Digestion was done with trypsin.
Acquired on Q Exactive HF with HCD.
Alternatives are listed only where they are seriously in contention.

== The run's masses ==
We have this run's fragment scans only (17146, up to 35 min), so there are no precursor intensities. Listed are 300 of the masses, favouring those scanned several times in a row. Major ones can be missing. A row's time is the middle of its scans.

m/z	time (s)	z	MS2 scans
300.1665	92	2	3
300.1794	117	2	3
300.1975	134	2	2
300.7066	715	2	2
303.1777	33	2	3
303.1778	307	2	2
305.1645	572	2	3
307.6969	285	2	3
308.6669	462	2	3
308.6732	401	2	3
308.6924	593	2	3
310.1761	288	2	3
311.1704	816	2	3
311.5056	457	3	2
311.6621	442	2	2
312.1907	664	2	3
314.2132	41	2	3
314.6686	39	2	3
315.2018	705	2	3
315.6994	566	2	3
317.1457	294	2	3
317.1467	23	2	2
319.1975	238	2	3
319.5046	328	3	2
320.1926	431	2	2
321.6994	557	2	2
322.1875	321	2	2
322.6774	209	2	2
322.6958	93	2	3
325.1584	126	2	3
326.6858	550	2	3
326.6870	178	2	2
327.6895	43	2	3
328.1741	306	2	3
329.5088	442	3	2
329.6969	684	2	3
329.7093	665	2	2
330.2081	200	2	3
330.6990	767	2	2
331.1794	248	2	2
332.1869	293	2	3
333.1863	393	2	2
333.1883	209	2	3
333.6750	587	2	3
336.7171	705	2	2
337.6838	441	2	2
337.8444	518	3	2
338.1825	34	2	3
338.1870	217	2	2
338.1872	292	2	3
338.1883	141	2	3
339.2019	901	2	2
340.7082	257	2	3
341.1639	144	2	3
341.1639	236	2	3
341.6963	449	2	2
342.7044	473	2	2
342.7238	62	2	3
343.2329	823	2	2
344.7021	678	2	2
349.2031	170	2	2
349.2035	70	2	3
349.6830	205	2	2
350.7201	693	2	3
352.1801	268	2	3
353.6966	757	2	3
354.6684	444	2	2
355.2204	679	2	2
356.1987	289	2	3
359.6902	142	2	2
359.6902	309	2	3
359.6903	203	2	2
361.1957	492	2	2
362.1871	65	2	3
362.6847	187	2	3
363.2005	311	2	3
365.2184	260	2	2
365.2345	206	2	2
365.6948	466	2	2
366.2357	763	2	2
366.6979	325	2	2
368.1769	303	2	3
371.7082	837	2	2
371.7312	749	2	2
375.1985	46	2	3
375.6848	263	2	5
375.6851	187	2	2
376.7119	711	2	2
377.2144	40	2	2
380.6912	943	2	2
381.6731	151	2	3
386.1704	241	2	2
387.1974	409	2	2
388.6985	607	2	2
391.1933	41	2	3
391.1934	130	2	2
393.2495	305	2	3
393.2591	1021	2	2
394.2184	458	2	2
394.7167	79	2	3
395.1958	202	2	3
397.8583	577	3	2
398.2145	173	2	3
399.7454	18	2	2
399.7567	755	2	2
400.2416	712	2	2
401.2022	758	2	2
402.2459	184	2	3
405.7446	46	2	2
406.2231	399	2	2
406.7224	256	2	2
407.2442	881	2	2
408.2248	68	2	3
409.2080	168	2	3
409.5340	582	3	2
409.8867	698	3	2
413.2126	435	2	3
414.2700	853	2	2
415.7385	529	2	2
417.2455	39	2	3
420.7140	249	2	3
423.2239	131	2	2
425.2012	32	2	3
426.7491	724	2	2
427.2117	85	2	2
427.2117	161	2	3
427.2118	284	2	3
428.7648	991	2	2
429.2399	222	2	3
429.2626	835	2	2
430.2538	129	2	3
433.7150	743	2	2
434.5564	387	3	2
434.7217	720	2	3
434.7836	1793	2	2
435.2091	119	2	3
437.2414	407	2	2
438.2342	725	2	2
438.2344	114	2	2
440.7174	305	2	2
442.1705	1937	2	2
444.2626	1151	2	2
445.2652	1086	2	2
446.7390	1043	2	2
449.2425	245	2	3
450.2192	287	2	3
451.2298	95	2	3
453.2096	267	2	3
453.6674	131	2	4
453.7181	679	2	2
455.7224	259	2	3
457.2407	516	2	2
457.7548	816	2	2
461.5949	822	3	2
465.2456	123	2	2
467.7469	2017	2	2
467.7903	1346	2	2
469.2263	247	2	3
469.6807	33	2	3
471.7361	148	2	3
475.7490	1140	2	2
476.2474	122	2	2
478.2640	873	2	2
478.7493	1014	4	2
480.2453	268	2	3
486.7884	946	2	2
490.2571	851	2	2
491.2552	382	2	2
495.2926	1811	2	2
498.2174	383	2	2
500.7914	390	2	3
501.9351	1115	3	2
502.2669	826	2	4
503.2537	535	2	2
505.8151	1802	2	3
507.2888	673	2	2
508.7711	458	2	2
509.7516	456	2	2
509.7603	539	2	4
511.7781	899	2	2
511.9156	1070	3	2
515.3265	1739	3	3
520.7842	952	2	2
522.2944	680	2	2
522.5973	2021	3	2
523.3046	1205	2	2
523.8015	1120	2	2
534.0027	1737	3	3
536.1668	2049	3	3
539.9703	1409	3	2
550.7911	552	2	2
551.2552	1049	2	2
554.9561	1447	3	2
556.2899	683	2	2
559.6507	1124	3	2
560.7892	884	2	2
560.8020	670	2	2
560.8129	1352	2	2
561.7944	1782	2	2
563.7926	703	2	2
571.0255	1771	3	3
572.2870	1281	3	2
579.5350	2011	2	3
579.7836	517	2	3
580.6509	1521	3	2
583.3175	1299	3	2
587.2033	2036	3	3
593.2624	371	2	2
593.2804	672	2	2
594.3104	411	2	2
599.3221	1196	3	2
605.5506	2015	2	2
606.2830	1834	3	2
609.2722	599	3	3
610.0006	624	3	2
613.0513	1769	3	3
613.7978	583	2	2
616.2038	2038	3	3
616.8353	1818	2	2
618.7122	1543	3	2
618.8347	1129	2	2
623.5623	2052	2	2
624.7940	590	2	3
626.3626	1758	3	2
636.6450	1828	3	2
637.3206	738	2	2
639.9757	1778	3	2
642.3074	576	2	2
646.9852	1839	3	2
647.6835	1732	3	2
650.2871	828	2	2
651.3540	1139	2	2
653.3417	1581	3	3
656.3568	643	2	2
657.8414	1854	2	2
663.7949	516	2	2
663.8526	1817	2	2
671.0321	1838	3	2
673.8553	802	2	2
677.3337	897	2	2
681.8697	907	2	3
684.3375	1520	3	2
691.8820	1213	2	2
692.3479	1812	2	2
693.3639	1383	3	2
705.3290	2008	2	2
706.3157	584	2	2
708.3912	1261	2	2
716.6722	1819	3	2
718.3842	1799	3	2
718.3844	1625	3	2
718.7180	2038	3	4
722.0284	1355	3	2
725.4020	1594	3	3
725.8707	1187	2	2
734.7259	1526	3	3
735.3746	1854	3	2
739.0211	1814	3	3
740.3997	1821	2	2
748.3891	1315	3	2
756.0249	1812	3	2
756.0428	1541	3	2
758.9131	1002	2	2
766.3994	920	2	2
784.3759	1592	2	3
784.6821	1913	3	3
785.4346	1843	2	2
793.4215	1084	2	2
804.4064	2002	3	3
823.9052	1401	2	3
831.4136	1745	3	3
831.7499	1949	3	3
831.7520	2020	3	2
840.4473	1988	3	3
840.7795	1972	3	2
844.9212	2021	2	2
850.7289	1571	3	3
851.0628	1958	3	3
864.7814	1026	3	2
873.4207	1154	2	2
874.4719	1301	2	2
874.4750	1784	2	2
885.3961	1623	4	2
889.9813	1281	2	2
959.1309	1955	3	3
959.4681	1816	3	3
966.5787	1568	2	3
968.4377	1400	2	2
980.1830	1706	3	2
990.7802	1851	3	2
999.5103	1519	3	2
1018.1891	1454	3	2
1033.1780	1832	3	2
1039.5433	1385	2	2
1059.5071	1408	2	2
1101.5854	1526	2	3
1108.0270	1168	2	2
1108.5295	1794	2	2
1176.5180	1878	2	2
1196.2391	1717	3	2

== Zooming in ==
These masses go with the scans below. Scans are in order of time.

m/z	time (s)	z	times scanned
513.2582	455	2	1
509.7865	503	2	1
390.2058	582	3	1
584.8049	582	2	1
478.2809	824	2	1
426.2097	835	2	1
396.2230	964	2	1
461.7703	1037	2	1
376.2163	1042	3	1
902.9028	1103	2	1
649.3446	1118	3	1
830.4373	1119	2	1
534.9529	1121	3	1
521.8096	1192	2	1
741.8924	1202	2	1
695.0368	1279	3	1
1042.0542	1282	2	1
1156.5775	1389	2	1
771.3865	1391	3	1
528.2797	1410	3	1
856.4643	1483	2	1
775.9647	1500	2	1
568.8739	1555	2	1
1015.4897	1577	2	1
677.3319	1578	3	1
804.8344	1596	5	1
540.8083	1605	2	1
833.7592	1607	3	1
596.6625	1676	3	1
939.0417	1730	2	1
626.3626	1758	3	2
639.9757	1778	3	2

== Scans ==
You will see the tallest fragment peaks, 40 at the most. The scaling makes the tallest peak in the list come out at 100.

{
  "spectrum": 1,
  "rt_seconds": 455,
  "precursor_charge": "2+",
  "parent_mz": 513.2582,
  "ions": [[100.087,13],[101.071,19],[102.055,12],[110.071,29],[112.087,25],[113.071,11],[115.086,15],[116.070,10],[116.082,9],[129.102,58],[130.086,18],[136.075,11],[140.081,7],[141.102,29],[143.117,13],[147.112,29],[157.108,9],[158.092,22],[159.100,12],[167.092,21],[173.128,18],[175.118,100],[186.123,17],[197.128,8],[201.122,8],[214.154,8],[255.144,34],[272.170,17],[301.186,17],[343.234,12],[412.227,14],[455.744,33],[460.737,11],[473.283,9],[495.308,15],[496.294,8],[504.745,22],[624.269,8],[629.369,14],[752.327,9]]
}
ID: RDDGAPAAPR, tentative, 60%; or something else, tentative, 40%
Explained peaks: 175.12 (y1+); 272.17 (y2+); 157.11 (y1-H2O+); 158.09 (y1-NH3+); 255.14 (y2-NH3+); 504.75 (precursor-NH3++); 112.09 (Imm-R-NH3)

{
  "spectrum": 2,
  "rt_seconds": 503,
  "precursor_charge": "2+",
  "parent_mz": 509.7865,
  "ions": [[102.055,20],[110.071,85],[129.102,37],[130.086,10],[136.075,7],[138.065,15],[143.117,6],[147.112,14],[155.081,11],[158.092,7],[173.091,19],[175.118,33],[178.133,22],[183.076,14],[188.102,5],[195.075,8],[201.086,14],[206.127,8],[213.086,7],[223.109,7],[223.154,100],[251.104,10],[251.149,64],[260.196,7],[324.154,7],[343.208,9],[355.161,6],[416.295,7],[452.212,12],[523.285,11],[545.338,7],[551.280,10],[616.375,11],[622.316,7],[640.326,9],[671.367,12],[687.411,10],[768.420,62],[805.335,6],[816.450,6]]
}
ID: HLPPEQVAK, fairly confident, 90%
Explained peaks: 147.11 (y1+); 671.37 (y6+); 768.42 (y7+); 251.15 (b2+); 129.10 (y1-H2O+); 130.09 (y1-NH3+); 223.15 (a2+); 324.15 (int(PPE)); 355.16 (int(PEQ)); 452.21 (int(PPEQ)); 551.28 (int(PPEQV)); 622.32 (int(PPEQVA)); 102.06 (Imm-E); 110.07 (Imm-H)

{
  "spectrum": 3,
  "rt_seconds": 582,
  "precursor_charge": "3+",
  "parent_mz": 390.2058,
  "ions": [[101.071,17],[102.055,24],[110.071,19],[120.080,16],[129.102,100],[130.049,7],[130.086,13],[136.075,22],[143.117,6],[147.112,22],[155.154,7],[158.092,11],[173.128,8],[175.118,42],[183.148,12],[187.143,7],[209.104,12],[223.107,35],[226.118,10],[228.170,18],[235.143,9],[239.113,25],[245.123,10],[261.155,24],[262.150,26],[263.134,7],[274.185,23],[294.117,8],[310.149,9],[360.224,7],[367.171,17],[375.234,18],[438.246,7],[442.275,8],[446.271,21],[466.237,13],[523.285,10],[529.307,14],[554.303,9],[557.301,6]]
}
ID: THAGVEQAISR, confident, 99%
Explained peaks: 175.12 (y1+); 262.15 (y2+); 375.23 (y3+); 446.27 (y4+); 239.11 (b2+); 310.15 (b3+); 367.17 (b4+); 466.24 (b5+); 158.09 (y1-NH3+); 245.12 (y2-NH3+); 557.30 (y5-NH3+); 438.25 (a5+); 101.07 (Imm-Q); 102.06 (Imm-E); 110.07 (Imm-H)

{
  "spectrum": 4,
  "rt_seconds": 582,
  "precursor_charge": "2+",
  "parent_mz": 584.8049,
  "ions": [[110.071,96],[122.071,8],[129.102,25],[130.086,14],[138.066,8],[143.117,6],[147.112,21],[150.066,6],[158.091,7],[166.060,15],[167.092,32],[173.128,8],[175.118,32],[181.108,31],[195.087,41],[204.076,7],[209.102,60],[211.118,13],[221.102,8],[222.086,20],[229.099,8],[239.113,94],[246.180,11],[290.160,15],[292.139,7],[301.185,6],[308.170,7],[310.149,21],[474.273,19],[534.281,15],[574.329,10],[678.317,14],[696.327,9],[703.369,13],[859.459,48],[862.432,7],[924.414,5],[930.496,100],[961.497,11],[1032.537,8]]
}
The same neutral mass as scan 3, in a different charge state and at about the same time. Shared peaks include that scan's b2+, b3+ and y1+.
ID: THAGVEQAISR, confident, 99%
Explained peaks: 175.12 (y1+); 574.33 (y5+); 703.37 (y6+); 859.46 (y8+); 930.50 (y9+); 534.28 (y10++); 239.11 (b2+); 310.15 (b3+); 158.09 (y1-NH3+); 221.10 (b2-H2O+); 292.14 (b3-H2O+); 211.12 (a2+); 181.11 (int(HA-CO)); 209.10 (int(HA)); 110.07 (Imm-H)

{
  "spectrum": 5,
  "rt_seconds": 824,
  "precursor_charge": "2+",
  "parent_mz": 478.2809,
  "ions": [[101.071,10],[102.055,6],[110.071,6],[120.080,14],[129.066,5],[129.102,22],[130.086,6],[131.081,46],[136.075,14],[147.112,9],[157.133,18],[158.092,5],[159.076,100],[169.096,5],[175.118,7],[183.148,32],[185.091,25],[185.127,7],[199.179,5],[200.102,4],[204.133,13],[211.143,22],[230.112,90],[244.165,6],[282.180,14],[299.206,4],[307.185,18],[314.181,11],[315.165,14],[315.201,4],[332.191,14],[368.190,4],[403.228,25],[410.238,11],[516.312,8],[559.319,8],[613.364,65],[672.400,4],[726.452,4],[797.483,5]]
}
ID: SAALPLAQGK, confident, 99%
Explained peaks: 147.11 (y1+); 204.13 (y2+); 332.19 (y3+); 403.23 (y4+); 516.31 (y5+); 613.36 (y6+); 307.19 (y6++); 726.45 (y7+); 797.48 (y8+); 159.08 (b2+); 230.11 (b3+); 129.10 (y1-H2O+); 130.09 (y1-NH3+); 314.18 (y3-H2O+); 315.17 (y3-NH3+); 131.08 (a2+); 157.13 (int(AL-CO)); 183.15 (int(LP-CO)); 185.13 (int(AL)); 200.10 (int(AQ)); 211.14 (int(LP)); 282.18 (int(ALP)); 410.24 (int(PLAQ)); 101.07 (Imm-Q)

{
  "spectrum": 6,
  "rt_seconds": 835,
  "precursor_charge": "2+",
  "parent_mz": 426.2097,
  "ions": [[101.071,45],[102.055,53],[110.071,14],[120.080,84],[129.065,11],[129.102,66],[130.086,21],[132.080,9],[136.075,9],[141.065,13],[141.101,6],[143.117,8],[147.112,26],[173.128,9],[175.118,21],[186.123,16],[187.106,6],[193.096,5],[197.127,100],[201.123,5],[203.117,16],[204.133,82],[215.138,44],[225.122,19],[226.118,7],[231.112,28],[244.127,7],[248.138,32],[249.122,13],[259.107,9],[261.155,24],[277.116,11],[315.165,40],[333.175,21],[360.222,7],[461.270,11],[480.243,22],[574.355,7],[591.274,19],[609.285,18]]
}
ID: ELEFEGK, confident, 99%
Explained peaks: 147.11 (y1+); 204.13 (y2+); 333.18 (y3+); 480.24 (y4+); 609.29 (y5+); 129.10 (y1-H2O+); 130.09 (y1-NH3+); 186.12 (y2-H2O+); 187.11 (y2-NH3+); 315.17 (y3-H2O+); 591.27 (y5-H2O+); 225.12 (b2-H2O+); 102.06 (a1+); 215.14 (a2+); 249.12 (int(EF-CO)); 259.11 (int(EF-H2O)); 277.12 (int(EF)); 120.08 (Imm-F)

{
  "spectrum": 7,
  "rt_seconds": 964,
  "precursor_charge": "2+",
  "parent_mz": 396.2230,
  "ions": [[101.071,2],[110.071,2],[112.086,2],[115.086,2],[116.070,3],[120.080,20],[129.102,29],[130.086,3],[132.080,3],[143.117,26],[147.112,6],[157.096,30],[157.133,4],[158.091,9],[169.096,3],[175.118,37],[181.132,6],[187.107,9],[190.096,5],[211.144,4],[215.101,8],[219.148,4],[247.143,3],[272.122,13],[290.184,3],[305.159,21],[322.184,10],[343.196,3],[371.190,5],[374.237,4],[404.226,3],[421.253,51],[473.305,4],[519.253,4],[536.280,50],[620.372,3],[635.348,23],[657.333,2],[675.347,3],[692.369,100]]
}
ID: VGVDVFR, confident, 99%
Explained peaks: 175.12 (y1+); 322.18 (y2+); 421.25 (y3+); 536.28 (y4+); 635.35 (y5+); 692.37 (y6+); 157.10 (b2+); 371.19 (b4+); 158.09 (y1-NH3+); 305.16 (y2-NH3+); 404.23 (y3-NH3+); 519.25 (y4-NH3+); 675.35 (y6-NH3+); 129.10 (a2+); 343.20 (a4+); 187.11 (int(VD-CO)); 215.10 (int(VD)); 219.15 (int(VF-CO)); 247.14 (int(VF)); 272.12 (int(GVD)); 112.09 (Imm-R-NH3); 120.08 (Imm-F)

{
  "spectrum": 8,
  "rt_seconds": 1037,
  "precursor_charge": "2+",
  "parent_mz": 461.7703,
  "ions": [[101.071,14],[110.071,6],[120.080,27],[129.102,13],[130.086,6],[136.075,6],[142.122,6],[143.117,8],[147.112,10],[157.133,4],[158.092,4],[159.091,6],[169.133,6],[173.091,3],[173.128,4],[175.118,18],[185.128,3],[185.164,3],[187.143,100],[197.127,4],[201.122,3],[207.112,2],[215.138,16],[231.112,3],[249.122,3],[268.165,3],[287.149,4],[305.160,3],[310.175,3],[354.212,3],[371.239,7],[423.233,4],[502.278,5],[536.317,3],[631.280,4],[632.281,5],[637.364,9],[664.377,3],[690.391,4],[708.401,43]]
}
ID: TIATLTFR, confident, 99%
Explained peaks: 175.12 (y1+); 423.23 (y3+); 536.32 (y4+); 637.36 (y5+); 708.40 (y6+); 215.14 (b2+); 158.09 (y1-NH3+); 305.16 (y2-NH3+); 690.39 (y6-H2O+); 197.13 (b2-H2O+); 268.17 (b3-H2O+); 187.14 (a2+); 157.13 (int(IA-CO)); 173.09 (int(AT)); 185.13 (int(IA)); 231.11 (int(TF-H2O)); 249.12 (int(TF)); 120.08 (Imm-F)

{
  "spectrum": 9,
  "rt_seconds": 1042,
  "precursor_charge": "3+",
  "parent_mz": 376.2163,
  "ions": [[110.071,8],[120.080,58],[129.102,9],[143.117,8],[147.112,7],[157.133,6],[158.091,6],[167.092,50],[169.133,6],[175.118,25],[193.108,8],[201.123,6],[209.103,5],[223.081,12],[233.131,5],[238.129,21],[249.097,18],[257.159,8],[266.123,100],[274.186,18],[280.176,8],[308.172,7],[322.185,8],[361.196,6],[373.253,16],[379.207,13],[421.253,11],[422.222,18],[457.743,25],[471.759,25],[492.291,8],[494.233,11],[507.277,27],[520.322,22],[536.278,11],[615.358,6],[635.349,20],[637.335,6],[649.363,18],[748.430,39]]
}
ID: LAH[+57.0215]IDFVRV, fairly confident, 90%
Explained peaks: 274.19 (y2+); 373.25 (y3+); 520.32 (y4+); 635.35 (y5+); 748.43 (y6+); 471.76 (y7++); 507.28 (y8++); 379.21 (b3+); 492.29 (b4+); 257.16 (y2-NH3+); 361.20 (b3-H2O+); 157.13 (a2+); 494.23 (int(AH[+57.0215]ID)); 110.07 (Imm-H); 120.08 (Imm-F)

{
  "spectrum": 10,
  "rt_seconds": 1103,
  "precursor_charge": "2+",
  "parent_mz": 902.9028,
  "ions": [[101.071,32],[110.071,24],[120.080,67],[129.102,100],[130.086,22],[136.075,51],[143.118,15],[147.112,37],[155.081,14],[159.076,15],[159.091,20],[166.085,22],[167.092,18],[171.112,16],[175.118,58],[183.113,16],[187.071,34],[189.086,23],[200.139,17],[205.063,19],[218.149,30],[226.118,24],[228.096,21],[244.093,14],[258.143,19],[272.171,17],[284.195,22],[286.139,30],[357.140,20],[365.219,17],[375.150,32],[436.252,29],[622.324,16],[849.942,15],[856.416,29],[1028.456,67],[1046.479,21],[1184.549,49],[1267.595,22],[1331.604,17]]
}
ID: STGEVM[+15.9949]GVGDSFGEAFAK, confident, 99%
Explained peaks: 147.11 (y1+); 218.15 (y2+); 365.22 (y3+); 436.25 (y4+); 622.32 (y6+); 856.42 (y8+); 1028.46 (y10+); 1184.55 (y12+); 1331.60 (y13+); 189.09 (b2+); 375.15 (b4+); 129.10 (y1-H2O+); 130.09 (y1-NH3+); 200.14 (y2-H2O+); 1267.60 (y13-CH4SO+); 228.10 (b3-H2O+); 357.14 (b4-H2O+); 159.08 (int(TG)); 187.07 (int(GE)); 205.06 (int(M[+15.9949]G)); 286.14 (int(GEV)); 120.08 (Imm-F)

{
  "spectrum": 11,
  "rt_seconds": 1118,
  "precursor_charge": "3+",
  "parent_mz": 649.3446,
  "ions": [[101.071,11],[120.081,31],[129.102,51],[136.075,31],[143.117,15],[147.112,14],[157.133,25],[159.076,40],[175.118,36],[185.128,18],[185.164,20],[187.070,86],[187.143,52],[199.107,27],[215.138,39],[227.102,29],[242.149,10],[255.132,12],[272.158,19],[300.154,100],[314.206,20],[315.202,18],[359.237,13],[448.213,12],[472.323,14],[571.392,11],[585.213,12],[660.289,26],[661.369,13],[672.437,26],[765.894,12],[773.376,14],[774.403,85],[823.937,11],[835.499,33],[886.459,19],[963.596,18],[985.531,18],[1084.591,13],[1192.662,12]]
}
ID: DALVPEENDKYTVIALR, confident, 99%
Explained peaks: 175.12 (y1+); 359.24 (y3+); 472.32 (y4+); 571.39 (y5+); 672.44 (y6+); 835.50 (y7+); 963.60 (y8+); 1192.66 (y10+); 774.40 (y13++); 823.94 (y14++); 187.07 (b2+); 300.15 (b3+); 886.46 (b16++); 765.89 (y13-NH3++); 159.08 (a2+); 272.16 (a3+); 157.13 (int(AL-CO)); 185.13 (int(AL)); 199.11 (int(PE-CO)); 227.10 (int(PE)); 314.21 (int(TVI)); 585.21 (int(PEEND)); 136.08 (Imm-Y)

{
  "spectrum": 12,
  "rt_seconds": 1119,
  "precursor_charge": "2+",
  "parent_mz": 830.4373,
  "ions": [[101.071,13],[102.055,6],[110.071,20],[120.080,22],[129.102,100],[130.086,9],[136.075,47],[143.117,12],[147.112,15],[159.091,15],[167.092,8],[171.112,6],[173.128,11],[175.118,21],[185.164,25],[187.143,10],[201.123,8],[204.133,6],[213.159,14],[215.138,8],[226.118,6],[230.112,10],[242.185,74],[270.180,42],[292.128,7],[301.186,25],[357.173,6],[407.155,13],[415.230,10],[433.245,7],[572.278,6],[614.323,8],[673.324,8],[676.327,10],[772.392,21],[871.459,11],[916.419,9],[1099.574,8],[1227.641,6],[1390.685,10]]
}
ID: [+57.0215]-VLYQDLVSAAQNPGK, leaning, 70%; or something else, doubtful, 30%
Explained peaks: 147.11 (y1+); 204.13 (y2+); 301.19 (y3+); 415.23 (y4+); 614.32 (y6+); 772.39 (y8+); 871.46 (y9+); 1099.57 (y11+); 1390.69 (y13+); 270.18 (b2+); 433.25 (b3+); 676.33 (b5+); 130.09 (y1-NH3+); 129.10 (a1+); 242.19 (a2+); 185.16 (int(LV-CO)); 213.16 (int(LV)); 230.11 (int(SAA)); 292.13 (int(YQ)); 357.17 (int(QDL)); 407.16 (int(YQD)); 101.07 (Imm-Q); 136.08 (Imm-Y)

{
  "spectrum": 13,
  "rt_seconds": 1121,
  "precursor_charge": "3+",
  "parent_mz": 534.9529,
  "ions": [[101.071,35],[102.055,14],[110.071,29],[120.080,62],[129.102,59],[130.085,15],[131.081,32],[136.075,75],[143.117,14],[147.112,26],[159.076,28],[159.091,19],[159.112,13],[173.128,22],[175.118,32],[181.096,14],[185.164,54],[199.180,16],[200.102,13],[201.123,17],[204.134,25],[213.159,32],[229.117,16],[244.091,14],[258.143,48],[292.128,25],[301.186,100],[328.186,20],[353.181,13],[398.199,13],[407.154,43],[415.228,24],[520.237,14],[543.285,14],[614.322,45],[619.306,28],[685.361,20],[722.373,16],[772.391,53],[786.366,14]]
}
ID: VLYQDLVSAAQNPGK, confident, 99%
Explained peaks: 147.11 (y1+); 204.13 (y2+); 301.19 (y3+); 415.23 (y4+); 543.29 (y5+); 614.32 (y6+); 685.36 (y7+); 772.39 (y8+); 213.16 (b2+); 619.31 (b5+); 129.10 (y1-H2O+); 130.09 (y1-NH3+); 398.20 (y4-NH3+); 185.16 (a2+); 131.08 (int(SA-CO)); 159.08 (int(SA)); 200.10 (int(AQ)); 201.12 (int(DL-CO)); 229.12 (int(DL)); 244.09 (int(QD)); 258.14 (int(VSA)); 292.13 (int(YQ)); 328.19 (int(DLV)); 407.15 (int(YQD)); 520.24 (int(LYQD)); 101.07 (Imm-Q); 136.08 (Imm-Y)

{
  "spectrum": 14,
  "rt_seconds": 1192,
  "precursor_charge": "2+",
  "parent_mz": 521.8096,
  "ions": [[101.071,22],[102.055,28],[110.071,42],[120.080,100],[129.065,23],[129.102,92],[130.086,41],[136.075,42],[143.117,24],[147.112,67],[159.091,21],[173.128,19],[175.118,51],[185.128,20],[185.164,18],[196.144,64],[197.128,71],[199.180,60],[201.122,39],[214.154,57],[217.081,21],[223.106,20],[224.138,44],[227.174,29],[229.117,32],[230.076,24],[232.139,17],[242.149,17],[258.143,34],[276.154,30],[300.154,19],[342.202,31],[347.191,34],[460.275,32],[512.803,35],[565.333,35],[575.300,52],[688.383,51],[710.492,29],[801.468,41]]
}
ID: QLLLDLAEK, confident, 99%
Explained peaks: 147.11 (y1+); 276.15 (y2+); 347.19 (y3+); 460.28 (y4+); 575.30 (y5+); 688.38 (y6+); 801.47 (y7+); 242.15 (b2+); 129.10 (y1-H2O+); 130.09 (y1-NH3+); 258.14 (y2-H2O+); 224.14 (b2-H2O+); 565.33 (b5-H2O+); 101.07 (a1+); 214.15 (a2+); 512.80 (precursor-H2O++); 300.15 (int(DLA)); 342.20 (int(LLD)); 102.06 (Imm-E)

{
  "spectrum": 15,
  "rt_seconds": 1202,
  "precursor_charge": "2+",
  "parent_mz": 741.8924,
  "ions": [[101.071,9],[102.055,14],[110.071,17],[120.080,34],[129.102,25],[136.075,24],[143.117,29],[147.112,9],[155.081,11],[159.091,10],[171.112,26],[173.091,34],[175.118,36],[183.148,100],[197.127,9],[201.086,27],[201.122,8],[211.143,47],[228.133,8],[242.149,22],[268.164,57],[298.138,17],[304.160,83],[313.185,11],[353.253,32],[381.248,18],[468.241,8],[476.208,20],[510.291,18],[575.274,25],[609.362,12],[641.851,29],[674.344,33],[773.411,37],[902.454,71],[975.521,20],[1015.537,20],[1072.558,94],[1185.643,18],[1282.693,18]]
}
ID: AEPLGIEVVVGDER, confident, 99%
Explained peaks: 175.12 (y1+); 304.16 (y2+); 476.21 (y4+); 575.27 (y5+); 674.34 (y6+); 773.41 (y7+); 902.45 (y8+); 1015.54 (y9+); 1072.56 (y10+); 1185.64 (y11+); 1282.69 (y12+); 641.85 (y12++); 201.09 (b2+); 298.14 (b3+); 468.24 (b5+); 173.09 (a2+); 143.12 (int(LG-CO)); 171.11 (int(LG)); 183.15 (int(PL-CO)); 211.14 (int(PL)); 268.16 (int(PLG)); 381.25 (int(PLGI)); 510.29 (int(PLGIE)); 609.36 (int(PLGIEV)); 102.06 (Imm-E)

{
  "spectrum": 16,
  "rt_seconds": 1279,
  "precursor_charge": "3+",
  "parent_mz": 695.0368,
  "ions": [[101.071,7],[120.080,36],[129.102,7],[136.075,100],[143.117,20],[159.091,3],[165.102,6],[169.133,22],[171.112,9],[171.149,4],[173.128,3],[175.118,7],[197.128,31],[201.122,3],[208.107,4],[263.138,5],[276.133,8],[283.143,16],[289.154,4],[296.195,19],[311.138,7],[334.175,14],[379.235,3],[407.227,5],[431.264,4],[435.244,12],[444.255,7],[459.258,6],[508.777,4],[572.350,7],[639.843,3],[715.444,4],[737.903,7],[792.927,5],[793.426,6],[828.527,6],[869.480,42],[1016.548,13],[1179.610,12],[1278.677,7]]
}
ID: GIYFQPVVYFPAEKPTAR, tentative, 50%; or GLYFQPVVYFPAEKPTAR, tentative, 50%
Explained peaks under the best match: 175.12 (y1+); 444.26 (y4+); 572.35 (y5+); 869.48 (y8+); 435.24 (y8++); 1016.55 (y9+); 508.78 (y9++); 1179.61 (y10+); 1278.68 (y11+); 639.84 (y11++); 737.90 (y13++); 171.11 (b2+); 334.18 (b3+); 165.10 (y3-H2O++); 792.93 (y14-H2O++); 793.43 (y14-NH3++); 143.12 (a2+); 169.13 (int(PV-CO)); 197.13 (int(PV)); 263.14 (int(VY)); 276.13 (int(FQ)); 283.14 (int(YF-CO)); 296.20 (int(PVV)); 311.14 (int(YF)); 459.26 (int(PVVY)); 101.07 (Imm-Q); 120.08 (Imm-F); 136.08 (Imm-Y)

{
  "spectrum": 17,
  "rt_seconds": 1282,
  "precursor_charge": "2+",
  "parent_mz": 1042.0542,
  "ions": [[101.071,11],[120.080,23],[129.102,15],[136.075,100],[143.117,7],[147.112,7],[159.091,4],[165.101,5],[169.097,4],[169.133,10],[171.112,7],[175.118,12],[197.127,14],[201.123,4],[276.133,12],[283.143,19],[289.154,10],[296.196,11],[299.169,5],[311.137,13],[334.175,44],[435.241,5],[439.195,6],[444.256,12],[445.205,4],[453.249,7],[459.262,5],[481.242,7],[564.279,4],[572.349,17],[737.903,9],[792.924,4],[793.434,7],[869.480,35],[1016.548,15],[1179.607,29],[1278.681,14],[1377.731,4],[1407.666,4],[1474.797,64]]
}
ID: GIYFQPVVYFPAEKPTAR, tentative, 50%; or GLYFQPVVYFPAEKPTAR, tentative, 50%
Explained peaks under the best match: 175.12 (y1+); 444.26 (y4+); 572.35 (y5+); 869.48 (y8+); 1016.55 (y9+); 1179.61 (y10+); 1278.68 (y11+); 1474.80 (y13+); 737.90 (y13++); 171.11 (b2+); 334.18 (b3+); 481.24 (b4+); 792.92 (y14-H2O++); 143.12 (a2+); 453.25 (a4+); 169.10 (int(PA)); 169.13 (int(PV-CO)); 197.13 (int(PV)); 276.13 (int(FQ)); 283.14 (int(YF-CO)); 296.20 (int(PVV)); 311.14 (int(YF)); 439.20 (int(YFQ)); 445.21 (int(FPAE)); 101.07 (Imm-Q); 120.08 (Imm-F); 136.08 (Imm-Y)

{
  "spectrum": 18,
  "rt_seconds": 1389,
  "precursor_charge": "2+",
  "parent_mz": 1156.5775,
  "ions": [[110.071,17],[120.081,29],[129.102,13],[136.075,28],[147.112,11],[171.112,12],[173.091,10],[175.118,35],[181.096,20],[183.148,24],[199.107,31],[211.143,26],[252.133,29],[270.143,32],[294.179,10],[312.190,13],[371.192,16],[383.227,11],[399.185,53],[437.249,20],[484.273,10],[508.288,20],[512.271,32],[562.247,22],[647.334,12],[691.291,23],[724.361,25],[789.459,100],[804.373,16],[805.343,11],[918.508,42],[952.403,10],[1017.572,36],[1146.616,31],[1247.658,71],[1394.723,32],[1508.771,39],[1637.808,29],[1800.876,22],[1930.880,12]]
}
ID: IPTAEYENFTEVEPALAYVR, confident, 99%
Explained peaks: 175.12 (y1+); 437.25 (y3+); 508.29 (y4+); 789.46 (y7+); 918.51 (y8+); 1017.57 (y9+); 1146.62 (y10+); 1247.66 (y11+); 1394.72 (y12+); 1508.77 (y13+); 1637.81 (y14+); 1800.88 (y15+); 211.14 (b2+); 312.19 (b3+); 383.23 (b4+); 512.27 (b5+); 804.37 (b7+); 294.18 (b3-H2O+); 183.15 (a2+); 484.27 (a5+); 171.11 (int(PT-CO)); 173.09 (int(TA)); 181.10 (int(PT-H2O)); 199.11 (int(PT)); 252.13 (int(PTA-H2O)); 270.14 (int(PTA)); 399.19 (int(PTAE)); 562.25 (int(PTAEY)); 691.29 (int(PTAEYE)); 120.08 (Imm-F); 136.08 (Imm-Y)

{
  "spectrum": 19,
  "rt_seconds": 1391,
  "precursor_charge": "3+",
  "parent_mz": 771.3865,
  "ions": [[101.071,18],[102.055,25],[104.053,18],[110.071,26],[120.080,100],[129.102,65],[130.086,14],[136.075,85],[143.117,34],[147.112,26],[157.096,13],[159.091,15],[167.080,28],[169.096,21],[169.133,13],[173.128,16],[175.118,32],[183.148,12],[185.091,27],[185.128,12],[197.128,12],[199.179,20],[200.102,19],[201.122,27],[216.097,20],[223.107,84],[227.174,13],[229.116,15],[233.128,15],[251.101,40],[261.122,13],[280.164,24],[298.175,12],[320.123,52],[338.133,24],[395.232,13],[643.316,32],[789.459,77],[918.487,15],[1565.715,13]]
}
The same neutral mass as scan 18, at another charge and at about the same time. Recurring here: scan 18's y1+, y7+ and y8+.
ID: IPTAEYENFTEVEPALAYVR, tentative, 60%; or something else, tentative, 40%
Explained peaks: 175.12 (y1+); 789.46 (y7+); 395.23 (y7++); 918.49 (y8+); 183.15 (a2+); 102.06 (Imm-E); 120.08 (Imm-F); 136.08 (Imm-Y)

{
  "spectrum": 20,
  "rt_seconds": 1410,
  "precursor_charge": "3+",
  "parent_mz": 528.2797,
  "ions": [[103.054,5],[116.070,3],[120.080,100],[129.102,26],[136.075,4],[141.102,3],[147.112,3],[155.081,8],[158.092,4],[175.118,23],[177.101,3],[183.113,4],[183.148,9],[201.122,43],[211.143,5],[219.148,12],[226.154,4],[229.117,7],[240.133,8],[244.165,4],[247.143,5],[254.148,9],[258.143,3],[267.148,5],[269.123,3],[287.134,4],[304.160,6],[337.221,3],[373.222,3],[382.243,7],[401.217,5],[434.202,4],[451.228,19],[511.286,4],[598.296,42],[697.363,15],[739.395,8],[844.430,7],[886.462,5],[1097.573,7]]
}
ID: DLEKPGVFVFFER, confident, 99%
Explained peaks: 175.12 (y1+); 304.16 (y2+); 451.23 (y3+); 598.30 (y4+); 697.36 (y5+); 844.43 (y6+); 1097.57 (y9+); 229.12 (b2+); 739.40 (b7+); 886.46 (b8+); 158.09 (y1-NH3+); 287.13 (y2-NH3+); 434.20 (y3-NH3+); 201.12 (a2+); 155.08 (int(PG)); 219.15 (int(VF-CO)); 226.15 (int(KP)); 240.13 (int(EK-H2O)); 247.14 (int(VF)); 254.15 (int(PGV)); 258.14 (int(EK)); 382.24 (int(KPGV)); 401.22 (int(PGVF)); 120.08 (Imm-F)

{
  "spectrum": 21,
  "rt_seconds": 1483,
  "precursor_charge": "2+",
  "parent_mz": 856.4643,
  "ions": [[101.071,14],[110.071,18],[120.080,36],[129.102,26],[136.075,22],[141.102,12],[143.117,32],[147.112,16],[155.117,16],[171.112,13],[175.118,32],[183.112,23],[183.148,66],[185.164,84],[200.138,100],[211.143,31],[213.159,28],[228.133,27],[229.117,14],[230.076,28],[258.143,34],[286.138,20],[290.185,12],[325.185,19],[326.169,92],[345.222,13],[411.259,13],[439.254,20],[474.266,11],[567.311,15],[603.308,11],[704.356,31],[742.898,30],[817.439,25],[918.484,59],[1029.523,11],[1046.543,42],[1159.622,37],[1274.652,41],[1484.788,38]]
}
ID: NLPLDLQTLTEEAVR, confident, 99%
Explained peaks: 175.12 (y1+); 345.22 (y3+); 474.27 (y4+); 603.31 (y5+); 704.36 (y6+); 817.44 (y7+); 918.48 (y8+); 1046.54 (y9+); 1159.62 (y10+); 1274.65 (y11+); 1484.79 (y13+); 742.90 (y13++); 228.13 (b2+); 325.19 (b3+); 1029.52 (y9-NH3+); 200.14 (a2+); 143.12 (int(AV-CO)); 171.11 (int(AV)); 183.15 (int(LP-CO)); 211.14 (int(LP)); 229.12 (int(LD)); 326.17 (int(PLD)); 439.25 (int(LPLD)); 567.31 (int(PLDLQ)); 101.07 (Imm-Q)

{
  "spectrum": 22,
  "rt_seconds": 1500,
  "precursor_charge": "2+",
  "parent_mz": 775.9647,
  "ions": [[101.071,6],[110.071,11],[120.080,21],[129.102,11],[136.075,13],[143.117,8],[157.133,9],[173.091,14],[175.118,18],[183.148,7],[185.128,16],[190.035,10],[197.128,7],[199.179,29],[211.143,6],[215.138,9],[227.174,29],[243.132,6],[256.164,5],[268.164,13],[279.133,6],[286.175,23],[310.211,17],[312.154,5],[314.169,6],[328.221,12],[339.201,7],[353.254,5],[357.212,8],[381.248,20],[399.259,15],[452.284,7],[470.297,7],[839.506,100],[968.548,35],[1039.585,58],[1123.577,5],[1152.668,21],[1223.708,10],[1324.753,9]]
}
ID: LLTALAQ[+0.9840]PLAQALAR, confident, 99%
Explained peaks: 175.12 (y1+); 839.51 (y8+); 968.55 (y9+); 1039.59 (y10+); 1152.67 (y11+); 1223.71 (y12+); 1324.75 (y13+); 227.17 (b2+); 328.22 (b3+); 399.26 (b4+); 310.21 (b3-H2O+); 381.25 (b4-H2O+); 199.18 (a2+); 157.13 (int(AL-CO)); 173.09 (int(TA)); 183.15 (int(PL-CO)); 185.13 (int(AL)); 197.13 (int(LT-H2O)); 211.14 (int(PL)); 215.14 (int(LT)); 256.16 (int(ALA)); 268.16 (int(LTA-H2O)); 286.18 (int(LTA)); 314.17 (int(LAQ[+0.9840])); 357.21 (int(TALA)); 101.07 (Imm-Q)

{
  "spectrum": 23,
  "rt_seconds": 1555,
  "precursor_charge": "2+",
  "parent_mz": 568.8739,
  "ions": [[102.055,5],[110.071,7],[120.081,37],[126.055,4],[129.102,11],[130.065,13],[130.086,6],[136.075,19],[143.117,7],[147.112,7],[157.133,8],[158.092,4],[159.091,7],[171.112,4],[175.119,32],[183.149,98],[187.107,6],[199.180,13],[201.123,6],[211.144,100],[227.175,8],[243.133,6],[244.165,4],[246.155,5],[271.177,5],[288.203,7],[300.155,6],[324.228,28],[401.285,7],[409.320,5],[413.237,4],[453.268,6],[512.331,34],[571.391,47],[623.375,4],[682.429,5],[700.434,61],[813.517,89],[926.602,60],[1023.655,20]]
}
ID: LPLLEGLILR, confident, 99%
Explained peaks: 175.12 (y1+); 288.20 (y2+); 401.29 (y3+); 571.39 (y5+); 700.43 (y6+); 813.52 (y7+); 926.60 (y8+); 1023.66 (y9+); 512.33 (y9++); 211.14 (b2+); 324.23 (b3+); 623.38 (b6+); 158.09 (y1-NH3+); 271.18 (y2-NH3+); 682.43 (y6-H2O+); 183.15 (a2+); 143.12 (int(GL-CO)); 171.11 (int(GL)); 199.18 (int(LL-CO)); 227.18 (int(LL)); 243.13 (int(LE)); 300.16 (int(LEG)); 413.24 (int(LLEG)); 453.27 (int(PLLE)); 102.06 (Imm-E)

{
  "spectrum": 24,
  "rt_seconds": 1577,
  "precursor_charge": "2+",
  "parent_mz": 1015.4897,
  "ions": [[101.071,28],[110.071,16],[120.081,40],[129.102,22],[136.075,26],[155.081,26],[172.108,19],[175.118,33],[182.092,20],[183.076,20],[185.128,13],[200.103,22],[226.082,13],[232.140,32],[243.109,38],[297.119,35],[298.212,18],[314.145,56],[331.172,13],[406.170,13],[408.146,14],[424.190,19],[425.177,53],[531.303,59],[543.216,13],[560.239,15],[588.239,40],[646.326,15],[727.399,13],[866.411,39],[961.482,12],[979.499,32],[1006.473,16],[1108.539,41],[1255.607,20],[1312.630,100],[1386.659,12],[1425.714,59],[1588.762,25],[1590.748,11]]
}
ID: QANQYLGFELGYDWLGR, confident, 99%
Explained peaks: 175.12 (y1+); 232.14 (y2+); 531.30 (y4+); 646.33 (y5+); 866.41 (y7+); 979.50 (y8+); 1108.54 (y9+); 1255.61 (y10+); 1312.63 (y11+); 1425.71 (y12+); 1588.76 (y13+); 200.10 (b2+); 314.15 (b3+); 961.48 (y8-H2O+); 182.09 (b2-H2O+); 183.08 (b2-NH3+); 297.12 (b3-NH3+); 424.19 (b4-H2O+); 425.18 (b4-NH3+); 588.24 (b5-NH3+); 101.07 (a1+); 172.11 (a2+); 243.11 (int(NQ)); 406.17 (int(NQY)); 120.08 (Imm-F); 136.08 (Imm-Y)

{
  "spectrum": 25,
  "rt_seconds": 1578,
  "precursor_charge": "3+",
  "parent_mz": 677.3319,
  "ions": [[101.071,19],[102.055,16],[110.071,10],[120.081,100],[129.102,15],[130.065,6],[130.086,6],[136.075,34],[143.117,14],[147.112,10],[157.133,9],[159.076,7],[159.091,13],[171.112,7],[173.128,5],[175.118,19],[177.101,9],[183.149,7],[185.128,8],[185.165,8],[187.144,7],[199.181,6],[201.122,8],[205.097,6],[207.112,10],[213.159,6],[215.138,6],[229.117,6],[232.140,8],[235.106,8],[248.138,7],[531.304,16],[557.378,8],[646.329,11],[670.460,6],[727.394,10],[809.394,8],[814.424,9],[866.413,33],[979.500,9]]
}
Same neutral mass as scan 24, in a different charge state and at about the same time. Shared peaks include that scan's y1+, y2+, y4+, y5+, y7+ and y8+.
ID: QANQYLGFELGYDWLGR, fairly confident, 90%
Explained peaks: 175.12 (y1+); 232.14 (y2+); 531.30 (y4+); 646.33 (y5+); 809.39 (y6+); 866.41 (y7+); 979.50 (y8+); 101.07 (a1+); 143.12 (int(LG-CO)); 171.11 (int(LG)); 177.10 (int(GF-CO)); 205.10 (int(GF)); 102.06 (Imm-E); 120.08 (Imm-F); 136.08 (Imm-Y); 159.09 (Imm-W)

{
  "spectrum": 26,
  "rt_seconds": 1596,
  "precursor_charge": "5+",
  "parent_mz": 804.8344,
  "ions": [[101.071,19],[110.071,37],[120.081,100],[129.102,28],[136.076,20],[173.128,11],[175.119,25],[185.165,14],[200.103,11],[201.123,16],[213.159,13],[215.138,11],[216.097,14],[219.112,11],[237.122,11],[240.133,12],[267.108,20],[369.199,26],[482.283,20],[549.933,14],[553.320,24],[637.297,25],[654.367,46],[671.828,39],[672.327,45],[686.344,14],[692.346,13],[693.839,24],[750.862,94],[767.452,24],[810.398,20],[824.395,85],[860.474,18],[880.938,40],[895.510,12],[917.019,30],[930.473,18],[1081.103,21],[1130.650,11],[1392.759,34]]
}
ID: HEAALGAGAAHSEALNFIVNTILAQKPELSAQLTAIGHR, fairly confident, 90%
Explained peaks: 175.12 (y1+); 369.20 (y3+); 482.28 (y4+); 553.32 (y5+); 654.37 (y6+); 767.45 (y7+); 895.51 (y8+); 1392.76 (y13+); 860.47 (y16++); 917.02 (y17++); 1081.10 (y20++); 1130.65 (y21++); 267.11 (b2+); 637.30 (b14++); 693.84 (b15++); 750.86 (b16++); 824.40 (b17++); 549.93 (b17+++); 880.94 (b18++); 930.47 (b19++); 692.35 (b21+++); 173.13 (int(LS-CO)); 185.17 (int(IV-CO)); 200.10 (int(AQ)); 201.12 (int(LS)); 213.16 (int(IV)); 215.14 (int(TI)); 216.10 (int(NT)); 101.07 (Imm-Q); 110.07 (Imm-H); 120.08 (Imm-F)

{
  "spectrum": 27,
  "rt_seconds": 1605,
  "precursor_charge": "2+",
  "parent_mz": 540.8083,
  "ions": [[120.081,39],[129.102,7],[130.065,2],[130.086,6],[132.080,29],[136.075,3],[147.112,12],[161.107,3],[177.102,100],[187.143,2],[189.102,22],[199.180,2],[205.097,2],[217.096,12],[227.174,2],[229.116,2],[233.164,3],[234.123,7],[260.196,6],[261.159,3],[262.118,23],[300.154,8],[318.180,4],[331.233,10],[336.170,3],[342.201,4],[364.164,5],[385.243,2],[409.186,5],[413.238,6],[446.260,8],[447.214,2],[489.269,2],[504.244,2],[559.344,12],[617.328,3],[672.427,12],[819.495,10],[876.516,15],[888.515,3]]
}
ID: [+57.0215]-FGFLLDALK, fairly confident, 85%; or something else, doubtful, 15%
Explained peaks: 147.11 (y1+); 260.20 (y2+); 331.23 (y3+); 446.26 (y4+); 559.34 (y5+); 672.43 (y6+); 819.50 (y7+); 876.52 (y8+); 205.10 (b1+); 262.12 (b2+); 409.19 (b3+); 129.10 (y1-H2O+); 130.09 (y1-NH3+); 177.10 (a1+); 234.12 (a2+); 199.18 (int(LL-CO)); 227.17 (int(LL)); 229.12 (int(LD)); 233.16 (int(FL-CO)); 261.16 (int(FL)); 300.15 (int(LDA)); 318.18 (int(GFL)); 342.20 (int(LLD)); 413.24 (int(LLDA)); 489.27 (int(FLLD)); 120.08 (Imm-F)

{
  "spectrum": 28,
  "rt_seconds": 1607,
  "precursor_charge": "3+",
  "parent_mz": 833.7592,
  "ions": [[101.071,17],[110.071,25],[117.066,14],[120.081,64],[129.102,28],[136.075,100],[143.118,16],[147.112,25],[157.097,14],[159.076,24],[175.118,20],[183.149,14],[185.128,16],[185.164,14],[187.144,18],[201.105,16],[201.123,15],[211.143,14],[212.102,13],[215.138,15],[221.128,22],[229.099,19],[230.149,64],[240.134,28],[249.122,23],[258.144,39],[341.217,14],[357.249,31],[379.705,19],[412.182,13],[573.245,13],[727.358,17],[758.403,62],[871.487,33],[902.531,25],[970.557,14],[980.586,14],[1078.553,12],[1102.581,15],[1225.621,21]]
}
ID: YGLDVELVTFNDYVLPNEALSK, tentative, 60%; or something else, tentative, 40%
Explained peaks: 147.11 (y1+); 758.40 (y7+); 379.71 (y7++); 871.49 (y8+); 970.56 (y9+); 129.10 (y1-H2O+); 201.12 (y4-NH3++); 412.18 (int(PNEA)); 120.08 (Imm-F); 136.08 (Imm-Y)

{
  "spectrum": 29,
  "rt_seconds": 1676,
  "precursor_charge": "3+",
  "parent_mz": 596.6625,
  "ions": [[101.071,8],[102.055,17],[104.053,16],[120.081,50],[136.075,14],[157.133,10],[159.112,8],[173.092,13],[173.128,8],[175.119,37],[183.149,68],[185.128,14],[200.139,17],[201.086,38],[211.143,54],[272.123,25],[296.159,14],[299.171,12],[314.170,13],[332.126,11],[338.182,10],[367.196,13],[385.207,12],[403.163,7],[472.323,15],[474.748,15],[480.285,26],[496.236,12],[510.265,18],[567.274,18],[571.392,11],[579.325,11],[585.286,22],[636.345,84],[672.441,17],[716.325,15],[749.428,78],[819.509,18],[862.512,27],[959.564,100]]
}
ID: EALAEAMIPLIGQLYR, confident, 99%
Explained peaks: 175.12 (y1+); 338.18 (y2+); 579.33 (y4+); 636.35 (y5+); 749.43 (y6+); 862.51 (y7+); 959.56 (y8+); 480.29 (y8++); 201.09 (b2+); 314.17 (b3+); 385.21 (b4+); 585.29 (b6+); 716.33 (b7+); 296.16 (b3-H2O+); 367.20 (b4-H2O+); 496.24 (b5-H2O+); 567.27 (b6-H2O+); 102.06 (a1+); 173.09 (a2+); 157.13 (int(AL-CO)); 183.15 (int(IP-CO)); 185.13 (int(AL)); 211.14 (int(IP)); 272.12 (int(AEA)); 299.17 (int(IGQ)); 332.13 (int(EAM)); 403.16 (int(AEAM)); 101.07 (Imm-Q); 104.05 (Imm-M); 136.08 (Imm-Y)

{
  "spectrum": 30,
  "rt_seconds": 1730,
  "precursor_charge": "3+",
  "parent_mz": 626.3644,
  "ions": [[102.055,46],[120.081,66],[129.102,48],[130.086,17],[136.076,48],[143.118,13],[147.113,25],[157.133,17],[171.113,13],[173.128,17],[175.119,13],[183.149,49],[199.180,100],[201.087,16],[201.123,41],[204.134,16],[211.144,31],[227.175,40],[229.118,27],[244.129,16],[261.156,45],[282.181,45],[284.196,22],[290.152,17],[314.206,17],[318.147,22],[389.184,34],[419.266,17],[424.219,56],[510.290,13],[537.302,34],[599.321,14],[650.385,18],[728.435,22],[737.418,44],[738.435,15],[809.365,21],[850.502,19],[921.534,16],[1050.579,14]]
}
ID: LIGYPIAVEALSLIYNK, confident, 99%
Explained peaks: 147.11 (y1+); 261.16 (y2+); 424.22 (y3+); 537.30 (y4+); 650.39 (y5+); 737.42 (y6+); 850.50 (y7+); 921.53 (y8+); 1050.58 (y9+); 227.18 (b2+); 284.20 (b3+); 728.44 (b7+); 129.10 (y1-H2O+); 130.09 (y1-NH3+); 244.13 (y2-NH3+); 199.18 (a2+); 143.12 (int(IG-CO)); 171.11 (int(IG)); 173.13 (int(LS-CO)); 183.15 (int(PI-CO)); 201.09 (int(EA)); 201.12 (int(LS)); 211.14 (int(PI)); 229.12 (int(VE)); 282.18 (int(PIA)); 314.21 (int(LSL)); 318.15 (int(GYP)); 510.29 (int(PIAVE)); 102.06 (Imm-E); 136.08 (Imm-Y)

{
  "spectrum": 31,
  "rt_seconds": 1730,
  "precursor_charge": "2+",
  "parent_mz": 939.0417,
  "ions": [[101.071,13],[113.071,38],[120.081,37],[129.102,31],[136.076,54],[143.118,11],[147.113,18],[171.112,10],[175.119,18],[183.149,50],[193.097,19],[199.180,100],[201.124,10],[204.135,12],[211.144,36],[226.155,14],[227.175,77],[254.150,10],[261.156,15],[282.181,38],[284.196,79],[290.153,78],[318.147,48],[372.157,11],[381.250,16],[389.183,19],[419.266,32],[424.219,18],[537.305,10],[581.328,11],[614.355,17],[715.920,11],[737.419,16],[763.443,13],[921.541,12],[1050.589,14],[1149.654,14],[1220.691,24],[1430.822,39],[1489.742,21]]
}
The same neutral mass as scan 30, in a different charge state and at about the same time. Recurring here: that scan's b3+, y1+, y2+, y3+, y4+, y6+, y8+ and y9+.
ID: LIGYPIAVEALSLIYNK, confident, 99%
Explained peaks: 147.11 (y1+); 261.16 (y2+); 424.22 (y3+); 537.31 (y4+); 737.42 (y6+); 921.54 (y8+); 1050.59 (y9+); 1149.65 (y10+); 1220.69 (y11+); 1430.82 (y13+); 715.92 (y13++); 227.18 (b2+); 284.20 (b3+); 129.10 (y1-H2O+); 199.18 (a2+); 143.12 (int(IG-CO)); 171.11 (int(IG)); 183.15 (int(PI-CO)); 201.12 (int(LS)); 211.14 (int(PI)); 282.18 (int(PIA)); 318.15 (int(GYP)); 381.25 (int(PIAV)); 581.33 (int(PIAVEA)); 136.08 (Imm-Y)

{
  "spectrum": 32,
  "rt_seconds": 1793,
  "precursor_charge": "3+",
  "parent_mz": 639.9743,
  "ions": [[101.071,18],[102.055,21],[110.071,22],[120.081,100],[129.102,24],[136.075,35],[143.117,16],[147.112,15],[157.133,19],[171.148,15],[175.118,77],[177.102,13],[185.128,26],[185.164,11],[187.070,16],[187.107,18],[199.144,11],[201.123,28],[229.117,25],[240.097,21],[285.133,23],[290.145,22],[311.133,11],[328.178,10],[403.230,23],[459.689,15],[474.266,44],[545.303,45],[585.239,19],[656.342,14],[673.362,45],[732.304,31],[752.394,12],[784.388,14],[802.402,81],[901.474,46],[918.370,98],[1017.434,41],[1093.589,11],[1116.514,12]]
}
ID: none found

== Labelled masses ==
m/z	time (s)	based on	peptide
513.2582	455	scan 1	RDDGAPAAPR (uncertain)
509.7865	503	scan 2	HLPPEQVAK
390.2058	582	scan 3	THAGVEQAISR
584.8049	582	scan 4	THAGVEQAISR
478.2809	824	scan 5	SAALPLAQGK
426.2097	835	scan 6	ELEFEGK
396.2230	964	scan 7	VGVDVFR
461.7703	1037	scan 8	TIATLTFR
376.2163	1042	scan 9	LAH[+57.0215]IDFVRV
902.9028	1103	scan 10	STGEVM[+15.9949]GVGDSFGEAFAK
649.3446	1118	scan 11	DALVPEENDKYTVIALR
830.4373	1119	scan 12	[+57.0215]-VLYQDLVSAAQNPGK (uncertain)
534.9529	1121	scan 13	VLYQDLVSAAQNPGK
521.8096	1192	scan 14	QLLLDLAEK
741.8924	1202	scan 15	AEPLGIEVVVGDER
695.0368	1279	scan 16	GIYFQPVVYFPAEKPTAR (I or L uncertain)
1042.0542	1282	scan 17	GIYFQPVVYFPAEKPTAR (I or L uncertain)
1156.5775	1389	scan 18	IPTAEYENFTEVEPALAYVR
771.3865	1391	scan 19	IPTAEYENFTEVEPALAYVR (uncertain)
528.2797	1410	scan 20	DLEKPGVFVFFER
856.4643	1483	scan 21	NLPLDLQTLTEEAVR
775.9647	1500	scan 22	LLTALAQ[+0.9840]PLAQALAR
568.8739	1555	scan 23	LPLLEGLILR
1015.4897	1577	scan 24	QANQYLGFELGYDWLGR
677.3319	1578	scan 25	QANQYLGFELGYDWLGR
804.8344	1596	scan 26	HEAALGAGAAHSEALNFIVNTILAQKPELSAQLTAIGHR
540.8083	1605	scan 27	[+57.0215]-FGFLLDALK
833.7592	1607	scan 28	YGLDVELVTFNDYVLPNEALSK (uncertain)
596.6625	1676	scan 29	EALAEAMIPLIGQLYR
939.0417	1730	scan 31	LIGYPIAVEALSLIYNK
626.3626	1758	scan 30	LIGYPIAVEALSLIYNK
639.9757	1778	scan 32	unlabelled